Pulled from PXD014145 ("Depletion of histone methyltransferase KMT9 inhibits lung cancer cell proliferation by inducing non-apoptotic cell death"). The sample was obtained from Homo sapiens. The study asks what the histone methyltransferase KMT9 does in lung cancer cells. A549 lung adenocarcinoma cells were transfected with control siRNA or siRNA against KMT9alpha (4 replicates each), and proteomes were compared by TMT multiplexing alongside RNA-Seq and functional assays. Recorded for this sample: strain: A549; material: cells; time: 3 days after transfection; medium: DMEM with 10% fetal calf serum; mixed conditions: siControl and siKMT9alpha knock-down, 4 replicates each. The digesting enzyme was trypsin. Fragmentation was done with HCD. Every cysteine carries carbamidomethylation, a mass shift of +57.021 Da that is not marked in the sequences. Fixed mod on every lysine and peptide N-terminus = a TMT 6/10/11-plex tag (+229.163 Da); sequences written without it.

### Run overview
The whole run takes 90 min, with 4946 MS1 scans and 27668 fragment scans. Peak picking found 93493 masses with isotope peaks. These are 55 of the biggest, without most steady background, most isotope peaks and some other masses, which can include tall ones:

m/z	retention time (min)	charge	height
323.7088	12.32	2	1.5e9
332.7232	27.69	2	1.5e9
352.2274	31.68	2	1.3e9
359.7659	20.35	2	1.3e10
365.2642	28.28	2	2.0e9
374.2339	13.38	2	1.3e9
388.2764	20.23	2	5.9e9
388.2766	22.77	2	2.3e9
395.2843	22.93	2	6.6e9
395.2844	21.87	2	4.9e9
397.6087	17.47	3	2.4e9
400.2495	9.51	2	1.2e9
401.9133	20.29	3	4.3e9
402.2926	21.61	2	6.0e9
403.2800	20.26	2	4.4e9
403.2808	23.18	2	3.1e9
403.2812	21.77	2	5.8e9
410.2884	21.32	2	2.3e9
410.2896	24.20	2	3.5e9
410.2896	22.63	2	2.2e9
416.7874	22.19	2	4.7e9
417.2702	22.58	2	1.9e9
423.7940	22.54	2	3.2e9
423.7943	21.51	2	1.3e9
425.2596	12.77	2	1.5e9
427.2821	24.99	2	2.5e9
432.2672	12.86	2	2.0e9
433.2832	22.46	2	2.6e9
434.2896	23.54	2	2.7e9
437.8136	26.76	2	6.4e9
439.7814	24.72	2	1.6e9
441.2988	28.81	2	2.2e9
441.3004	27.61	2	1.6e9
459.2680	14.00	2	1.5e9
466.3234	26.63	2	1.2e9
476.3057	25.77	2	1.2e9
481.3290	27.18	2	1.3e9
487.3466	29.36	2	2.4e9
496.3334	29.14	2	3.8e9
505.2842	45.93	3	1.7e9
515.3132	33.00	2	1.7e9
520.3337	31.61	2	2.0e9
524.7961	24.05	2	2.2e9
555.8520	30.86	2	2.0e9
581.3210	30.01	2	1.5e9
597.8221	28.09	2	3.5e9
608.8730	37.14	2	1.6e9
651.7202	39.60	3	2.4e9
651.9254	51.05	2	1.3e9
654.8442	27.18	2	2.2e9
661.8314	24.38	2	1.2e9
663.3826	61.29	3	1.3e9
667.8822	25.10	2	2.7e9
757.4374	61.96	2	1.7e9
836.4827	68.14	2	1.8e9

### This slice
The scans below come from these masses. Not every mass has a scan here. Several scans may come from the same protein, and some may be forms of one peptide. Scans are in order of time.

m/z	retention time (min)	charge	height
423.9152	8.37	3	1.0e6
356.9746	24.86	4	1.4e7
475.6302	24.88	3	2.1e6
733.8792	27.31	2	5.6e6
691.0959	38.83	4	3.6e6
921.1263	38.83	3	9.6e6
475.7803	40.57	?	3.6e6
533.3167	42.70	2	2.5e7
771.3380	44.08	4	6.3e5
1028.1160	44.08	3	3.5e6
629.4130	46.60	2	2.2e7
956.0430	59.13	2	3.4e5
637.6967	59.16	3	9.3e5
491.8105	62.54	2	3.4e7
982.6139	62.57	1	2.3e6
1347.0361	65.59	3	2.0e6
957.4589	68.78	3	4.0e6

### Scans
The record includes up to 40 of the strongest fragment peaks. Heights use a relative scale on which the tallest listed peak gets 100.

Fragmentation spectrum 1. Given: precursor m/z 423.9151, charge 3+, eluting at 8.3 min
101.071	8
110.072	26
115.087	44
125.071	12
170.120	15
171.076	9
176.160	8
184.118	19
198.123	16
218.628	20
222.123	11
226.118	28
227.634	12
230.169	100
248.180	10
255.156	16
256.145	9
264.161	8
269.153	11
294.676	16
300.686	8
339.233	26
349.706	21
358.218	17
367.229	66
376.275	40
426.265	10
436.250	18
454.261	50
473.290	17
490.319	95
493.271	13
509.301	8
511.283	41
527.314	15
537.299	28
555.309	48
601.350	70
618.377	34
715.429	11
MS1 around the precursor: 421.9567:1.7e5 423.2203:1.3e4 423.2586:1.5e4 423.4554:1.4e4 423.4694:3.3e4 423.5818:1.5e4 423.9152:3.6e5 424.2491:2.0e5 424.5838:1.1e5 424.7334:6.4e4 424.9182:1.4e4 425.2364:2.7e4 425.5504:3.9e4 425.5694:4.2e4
Candidates, best first:
  HSTPQNK - 99%
Matched peaks: {"101.07": "imm(Q)", "110.07": "imm(H)", "184.12": "b1(2+)", "198.12": "int. PQ-CO", "218.63": "b2-H2O(2+)", "226.12": "int. PQ", "227.63": "b2(2+)", "230.17": "whole tag", "269.15": "b3-H2O(2+)", "339.23": "a1", "349.71": "y4-NH3(2+)", "358.22": "y4(2+)", "367.23": "b1", "376.28": "y1", "426.27": "a2", "436.25": "b2-H2O", "454.26": "b2", "473.29": "y2-NH3", "490.32": "y2", "527.31": "a3", "537.30": "b3-H2O", "555.31": "b3", "601.35": "y3-NH3", "618.38": "y3", "715.43": "y4"}

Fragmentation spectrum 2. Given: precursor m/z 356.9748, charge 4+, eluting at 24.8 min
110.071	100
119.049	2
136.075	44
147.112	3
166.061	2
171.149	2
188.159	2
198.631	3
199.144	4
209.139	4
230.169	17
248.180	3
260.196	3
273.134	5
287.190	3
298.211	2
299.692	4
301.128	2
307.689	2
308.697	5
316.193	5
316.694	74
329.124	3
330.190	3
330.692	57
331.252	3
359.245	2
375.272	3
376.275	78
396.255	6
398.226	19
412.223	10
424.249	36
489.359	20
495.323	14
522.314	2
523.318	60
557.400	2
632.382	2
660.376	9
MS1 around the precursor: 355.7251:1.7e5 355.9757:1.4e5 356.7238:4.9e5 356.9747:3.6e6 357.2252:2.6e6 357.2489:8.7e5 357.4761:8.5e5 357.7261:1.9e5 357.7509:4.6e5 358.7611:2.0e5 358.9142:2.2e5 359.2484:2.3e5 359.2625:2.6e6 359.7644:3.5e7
Candidates, best first:
  GHVHYLIK - 99%
Matched peaks: {"110.07": "imm(H)", "136.08": "imm(Y)", "230.17": "whole tag", "273.13": "int. HY-CO", "287.19": "b1", "301.13": "int. HY", "330.69": "b4(2+)", "359.25": "y1-NH3", "376.28": "y1", "396.26": "a2", "412.22": "b5(2+)", "424.25": "b2", "489.36": "y2", "495.32": "a3", "523.32": "b3", "632.38": "a4", "660.38": "b4"}

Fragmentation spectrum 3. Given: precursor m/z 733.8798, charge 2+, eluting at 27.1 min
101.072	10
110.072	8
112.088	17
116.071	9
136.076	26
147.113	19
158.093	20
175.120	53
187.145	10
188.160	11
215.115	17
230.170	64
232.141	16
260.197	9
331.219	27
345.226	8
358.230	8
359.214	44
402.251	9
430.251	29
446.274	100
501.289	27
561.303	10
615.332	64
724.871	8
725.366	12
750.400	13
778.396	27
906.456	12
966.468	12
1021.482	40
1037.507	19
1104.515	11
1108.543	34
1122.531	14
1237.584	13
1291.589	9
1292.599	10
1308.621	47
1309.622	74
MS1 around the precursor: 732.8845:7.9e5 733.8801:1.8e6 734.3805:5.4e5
Candidates, best first:
  EAANYQDTIGR - 90%
Matched peaks: {"101.07": "imm(Q)", "112.09": "imm(R-NH3)", "136.08": "imm(Y)", "158.09": "y1-NH3", "175.12": "y1", "215.12": "y2-NH3", "230.17": "whole tag", "232.14": "y2", "331.22": "a1", "345.23": "y3", "359.21": "b1", "430.25": "b2", "446.27": "y4", "501.29": "b3", "561.30": "y5", "615.33": "b4", "724.87": "p-H2O(2+)", "725.37": "p-NH3(2+)", "750.40": "a5", "778.40": "b5", "906.46": "b6", "966.47": "y8", "1021.48": "b7", "1037.51": "y9", "1104.52": "b8-H2O", "1108.54": "y10", "1122.53": "b8"}

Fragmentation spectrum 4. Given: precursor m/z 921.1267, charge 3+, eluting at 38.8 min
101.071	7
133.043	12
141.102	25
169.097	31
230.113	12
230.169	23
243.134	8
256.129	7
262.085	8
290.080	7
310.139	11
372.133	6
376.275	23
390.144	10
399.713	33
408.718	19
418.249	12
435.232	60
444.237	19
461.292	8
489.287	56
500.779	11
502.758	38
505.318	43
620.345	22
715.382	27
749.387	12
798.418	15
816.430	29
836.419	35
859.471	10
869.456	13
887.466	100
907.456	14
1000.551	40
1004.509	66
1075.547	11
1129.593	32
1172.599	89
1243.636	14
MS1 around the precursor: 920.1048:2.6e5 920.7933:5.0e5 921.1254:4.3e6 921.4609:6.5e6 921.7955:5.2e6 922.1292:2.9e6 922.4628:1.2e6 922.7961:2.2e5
Candidates, best first:
  STAPETAIECTQAPAPASEDEK - 99%
Matched peaks: {"101.07": "imm(Q)", "133.04": "imm(C(cam))", "141.10": "int. AP-CO", "169.10": "int. AP", "230.11": "int. TQ", "230.17": "whole tag", "243.13": "int. IE", "256.13": "int. PAS", "262.09": "int. CT", "290.08": "int. EC", "372.13": "int. CTQ-H2O", "376.28": "y1", "390.14": "int. CTQ", "418.25": "b2", "461.29": "a3", "489.29": "b3", "502.76": "y7(2+)", "505.32": "y2", "620.35": "y3", "715.38": "b5", "749.39": "y4", "798.42": "b6-H2O", "816.43": "b6", "836.42": "y5", "859.47": "a7", "869.46": "b7-H2O", "887.47": "b7", "907.46": "y6", "1000.55": "b8", "1004.51": "y7", "1075.55": "y8", "1129.59": "b9", "1172.60": "y9", "1243.64": "y10"}

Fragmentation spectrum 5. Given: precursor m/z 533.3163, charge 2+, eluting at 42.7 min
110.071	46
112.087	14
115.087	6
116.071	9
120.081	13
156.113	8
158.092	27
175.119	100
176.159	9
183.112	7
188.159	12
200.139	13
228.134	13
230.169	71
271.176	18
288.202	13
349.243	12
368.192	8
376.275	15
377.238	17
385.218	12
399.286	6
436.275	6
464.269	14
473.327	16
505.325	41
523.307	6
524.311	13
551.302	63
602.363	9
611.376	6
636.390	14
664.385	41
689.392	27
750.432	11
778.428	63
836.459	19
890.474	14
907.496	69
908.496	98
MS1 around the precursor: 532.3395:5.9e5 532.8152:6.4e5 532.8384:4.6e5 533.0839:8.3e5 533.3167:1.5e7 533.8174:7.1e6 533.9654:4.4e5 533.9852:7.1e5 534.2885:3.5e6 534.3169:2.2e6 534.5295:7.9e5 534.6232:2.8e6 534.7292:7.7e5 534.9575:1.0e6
Candidates, best first:
  FSSLNLR - 99%
Matched peaks: {"112.09": "imm(R-NH3)", "120.08": "imm(F)", "158.09": "y1-NH3", "175.12": "y1", "200.14": "int. LN-CO", "228.13": "int. LN", "230.17": "whole tag", "271.18": "y2-NH3", "288.20": "y2", "349.24": "a1", "377.24": "b1", "385.22": "y3-NH3", "436.28": "a2", "464.27": "b2", "523.31": "a3", "524.31": "p-H2O(2+)", "551.30": "b3", "602.36": "y5", "636.39": "a4", "664.39": "b4", "689.39": "y6", "750.43": "a5", "778.43": "b5"}

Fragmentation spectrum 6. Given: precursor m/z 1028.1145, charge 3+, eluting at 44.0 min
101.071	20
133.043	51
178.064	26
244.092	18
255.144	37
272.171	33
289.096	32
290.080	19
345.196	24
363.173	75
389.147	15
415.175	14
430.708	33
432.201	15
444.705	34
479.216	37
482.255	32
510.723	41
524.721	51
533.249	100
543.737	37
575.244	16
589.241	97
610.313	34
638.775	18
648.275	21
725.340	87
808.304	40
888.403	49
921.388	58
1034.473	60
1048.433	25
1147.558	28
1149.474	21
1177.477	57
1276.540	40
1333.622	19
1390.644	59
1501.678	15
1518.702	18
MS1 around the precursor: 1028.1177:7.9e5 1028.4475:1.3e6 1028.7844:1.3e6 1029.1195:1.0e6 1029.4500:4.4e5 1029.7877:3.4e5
Candidates, best first:
  DHQDYCEVCQQGGEIILCDTCPR - 99%
Matched peaks: {"101.07": "imm(Q)", "133.04": "imm(C(cam))", "244.09": "int. QD", "255.14": "y2-NH3", "272.17": "y2", "289.10": "int. CQ", "290.08": "int. CE", "345.20": "b1", "363.17": "b4(2+)", "389.15": "int. CEV", "415.18": "y3-NH3", "432.20": "y3", "444.71": "b5(2+)", "482.26": "b2", "524.72": "b6(2+)", "533.25": "y4", "589.24": "b7(2+)", "610.31": "b3", "638.78": "b8(2+)", "648.28": "y5", "725.34": "b4", "808.30": "y6", "888.40": "b5", "921.39": "y7", "1034.47": "y8", "1048.43": "b6", "1147.56": "y9", "1149.47": "a7", "1177.48": "b7", "1276.54": "b8", "1333.62": "y11", "1390.64": "y12", "1501.68": "y13-NH3", "1518.70": "y13"}

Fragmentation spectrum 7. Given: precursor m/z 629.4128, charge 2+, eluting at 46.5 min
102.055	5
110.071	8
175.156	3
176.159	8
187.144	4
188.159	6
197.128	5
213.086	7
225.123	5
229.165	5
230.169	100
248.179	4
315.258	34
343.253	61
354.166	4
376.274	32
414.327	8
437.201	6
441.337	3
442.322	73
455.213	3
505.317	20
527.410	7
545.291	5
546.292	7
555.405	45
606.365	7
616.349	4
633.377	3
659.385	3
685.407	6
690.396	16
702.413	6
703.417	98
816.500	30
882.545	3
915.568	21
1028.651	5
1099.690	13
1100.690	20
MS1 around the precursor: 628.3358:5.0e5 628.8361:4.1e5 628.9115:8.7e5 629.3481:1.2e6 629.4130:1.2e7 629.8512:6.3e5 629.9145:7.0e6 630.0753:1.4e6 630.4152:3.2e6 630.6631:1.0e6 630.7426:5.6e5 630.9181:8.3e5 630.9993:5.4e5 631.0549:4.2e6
Candidates, best first:
  IVLPTEK - 99%
Matched peaks: {"102.06": "imm(E)", "230.17": "whole tag", "315.26": "a1", "343.25": "b1", "376.27": "y1", "414.33": "a2", "442.32": "b2", "505.32": "y2", "527.41": "a3", "555.41": "b3", "606.37": "y3", "685.41": "y4-H2O", "703.42": "y4", "816.50": "y5", "882.55": "b6", "915.57": "y6"}

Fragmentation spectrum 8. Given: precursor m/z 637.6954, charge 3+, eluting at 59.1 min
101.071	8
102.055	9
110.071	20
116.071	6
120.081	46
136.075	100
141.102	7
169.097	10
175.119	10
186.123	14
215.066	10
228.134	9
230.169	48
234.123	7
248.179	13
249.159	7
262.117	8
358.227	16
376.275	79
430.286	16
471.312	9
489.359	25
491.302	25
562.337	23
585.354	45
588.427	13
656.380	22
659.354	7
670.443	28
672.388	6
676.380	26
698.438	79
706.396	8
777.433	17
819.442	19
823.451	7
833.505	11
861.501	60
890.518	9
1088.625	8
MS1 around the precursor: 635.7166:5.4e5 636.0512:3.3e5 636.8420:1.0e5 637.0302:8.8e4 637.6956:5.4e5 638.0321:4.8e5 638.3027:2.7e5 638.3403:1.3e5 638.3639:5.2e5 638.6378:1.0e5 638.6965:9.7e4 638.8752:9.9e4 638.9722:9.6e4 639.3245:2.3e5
Candidates, best first:
  QLGGLYINFNADK - 99%
Matched peaks: {"101.07": "imm(Q)", "120.08": "imm(F)", "136.08": "imm(Y)", "228.13": "int. IN", "230.17": "whole tag", "234.12": "int. NF-CO", "262.12": "int. NF", "358.23": "b1", "376.28": "y1", "471.31": "b2", "491.30": "y2", "562.34": "y3", "585.35": "b4", "659.35": "y4-NH3", "670.44": "a5", "676.38": "y4", "698.44": "b5", "777.43": "y12(2+)", "823.45": "y5", "833.51": "a6", "861.50": "b6", "1088.63": "b8"}

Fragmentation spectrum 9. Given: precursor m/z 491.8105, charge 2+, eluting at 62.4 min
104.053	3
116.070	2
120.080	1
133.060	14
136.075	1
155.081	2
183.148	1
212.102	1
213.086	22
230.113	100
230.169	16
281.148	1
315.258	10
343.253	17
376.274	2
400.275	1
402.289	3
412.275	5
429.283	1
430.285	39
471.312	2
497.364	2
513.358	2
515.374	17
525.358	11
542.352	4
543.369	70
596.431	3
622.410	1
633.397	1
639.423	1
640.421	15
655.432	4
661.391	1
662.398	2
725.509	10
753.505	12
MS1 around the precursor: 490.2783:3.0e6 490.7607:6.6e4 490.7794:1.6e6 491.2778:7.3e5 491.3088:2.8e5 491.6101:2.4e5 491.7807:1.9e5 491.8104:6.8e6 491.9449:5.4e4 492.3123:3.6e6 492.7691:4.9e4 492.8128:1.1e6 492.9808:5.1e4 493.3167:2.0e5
Candidates, best first:
  ISLPLPN - 98%
Matched peaks: {"133.06": "y1", "212.10": "y2-H2O", "213.09": "y2-NH3", "230.11": "y2", "230.17": "whole tag", "315.26": "a1", "343.25": "b1", "402.29": "a2", "412.28": "b2-H2O", "430.29": "b2", "515.37": "a3", "525.36": "b3-H2O", "543.37": "b3", "622.41": "b4-H2O", "640.42": "b4", "725.51": "a5", "753.51": "b5"}

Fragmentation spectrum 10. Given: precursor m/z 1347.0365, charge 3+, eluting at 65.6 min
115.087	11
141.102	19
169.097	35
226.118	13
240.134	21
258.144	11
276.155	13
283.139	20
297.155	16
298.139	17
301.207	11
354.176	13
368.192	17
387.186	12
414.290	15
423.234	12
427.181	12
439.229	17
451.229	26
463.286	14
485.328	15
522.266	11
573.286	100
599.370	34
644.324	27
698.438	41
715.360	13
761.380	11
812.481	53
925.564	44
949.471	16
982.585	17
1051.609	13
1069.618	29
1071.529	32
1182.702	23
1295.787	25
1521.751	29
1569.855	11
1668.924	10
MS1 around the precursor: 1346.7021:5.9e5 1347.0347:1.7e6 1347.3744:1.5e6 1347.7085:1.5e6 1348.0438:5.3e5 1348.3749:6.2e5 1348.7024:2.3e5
Candidates, best first:
  AGGLGINLATADTVIIYDSDWNPHNDIQAFSRAHR isolated at M+1 - 50%
  AGGLGINLATADTVIIYDSDWNPHN[Deamidated]DIQAFSRAHR - 5%
The extra dalton could be deamidation or an isotope peak.
Matched peaks for the leading candidate: {"301.21": "b1", "387.19": "int. ADTV", "698.44": "b6", "812.48": "b7", "925.56": "b8"}

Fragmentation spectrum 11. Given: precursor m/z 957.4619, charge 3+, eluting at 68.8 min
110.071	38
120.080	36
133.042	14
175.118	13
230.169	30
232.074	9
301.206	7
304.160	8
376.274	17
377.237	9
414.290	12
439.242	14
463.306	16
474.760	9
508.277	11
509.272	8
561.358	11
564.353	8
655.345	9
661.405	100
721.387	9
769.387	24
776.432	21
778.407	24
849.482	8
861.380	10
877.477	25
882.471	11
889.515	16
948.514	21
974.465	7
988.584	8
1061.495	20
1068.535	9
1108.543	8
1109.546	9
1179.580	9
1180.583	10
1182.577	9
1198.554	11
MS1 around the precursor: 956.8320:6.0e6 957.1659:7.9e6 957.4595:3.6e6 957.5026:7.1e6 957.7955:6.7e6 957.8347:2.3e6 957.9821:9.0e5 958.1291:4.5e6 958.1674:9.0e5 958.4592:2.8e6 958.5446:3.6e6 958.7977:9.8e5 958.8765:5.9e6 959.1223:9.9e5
Candidates, best first:
  FMFNIADGGFTELHSLWQNEER - 99%
Matched peaks: {"110.07": "imm(H)", "120.08": "imm(F)", "175.12": "y1", "230.17": "whole tag", "304.16": "y2", "377.24": "b1", "508.28": "b2", "655.35": "b3", "769.39": "b4", "861.38": "y6", "882.47": "b5", "974.47": "y7", "1061.50": "y8", "1068.54": "b7", "1182.58": "b9", "1198.55": "y9"}
Probably co-isolated: ALFCGVACALDSDGTLVLDPTSK [z=3] - y1 376.27, b2 414.29, y2 463.31, b3 561.36, y3 564.35, y4 661.41, b4 721.39, y5 776.43, b5 778.41, b6 877.48, y6 889.52, b7 948.51, y7 988.58, b8 1108.54, b9 1179.58

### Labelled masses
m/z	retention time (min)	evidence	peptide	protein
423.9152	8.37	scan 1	HSTPQNK	DNTTIP2
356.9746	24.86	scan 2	GHVHYLIK	CHD4
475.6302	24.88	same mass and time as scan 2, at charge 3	GHVHYLIK	CHD4
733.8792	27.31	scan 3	EAANYQDTIGR	VIM
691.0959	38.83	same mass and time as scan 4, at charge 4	STAPETAIECTQAPAPASEDEK	CHD4
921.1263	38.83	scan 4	STAPETAIECTQAPAPASEDEK	CHD4
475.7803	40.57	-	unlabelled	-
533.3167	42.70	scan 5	FSSLNLR	VIM
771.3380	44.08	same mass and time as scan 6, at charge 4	DHQDYCEVCQQGGEIILCDTCPR	CHD4 (or a close relative)
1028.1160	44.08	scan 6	DHQDYCEVCQQGGEIILCDTCPR	CHD4 (or a close relative)
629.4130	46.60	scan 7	IVLPTEK	DNTTIP2
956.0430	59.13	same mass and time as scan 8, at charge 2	QLGGLYINFNADK	DNTTIP2
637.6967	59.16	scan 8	QLGGLYINFNADK	DNTTIP2
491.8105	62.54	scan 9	ISLPLPN	VIM (or a close relative)
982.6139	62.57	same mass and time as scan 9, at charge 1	ISLPLPN	VIM (or a close relative)
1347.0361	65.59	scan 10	AGGLGINLATADTVIIYDSDWNPHNDIQAFSRAHR isolated at M+1 (uncertain)	CHD4 (or a close relative), if the peptide is right
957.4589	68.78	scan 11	FMFNIADGGFTELHSLWQNEER	CHD4

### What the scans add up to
- Scans 1, 7 and 8: 3 peptides of Deoxynucleotidyltransferase terminal-interacting protein 2 (DNTTIP2, Q5QJE6). These scans cover residues 153-159, 339-345 and 572-584 of its 756 residues.
- Scans 2, 4, 6 and 11: 4 peptides of Chromodomain-helicase-DNA-binding protein 4 (CHD4, Q14839). These scans cover residues 368-390, 636-643, 1585-1606 and 1696-1717 of its 1912 residues. 1 of the peptides could also come from a close relative. Scan 10 may belong here too.
- Scans 3, 5 and 9: 3 peptides of Vimentin (VIM, P08670). These scans cover residues 354-364 and 411-424 of its 466 residues. 1 of the peptides could also come from a close relative.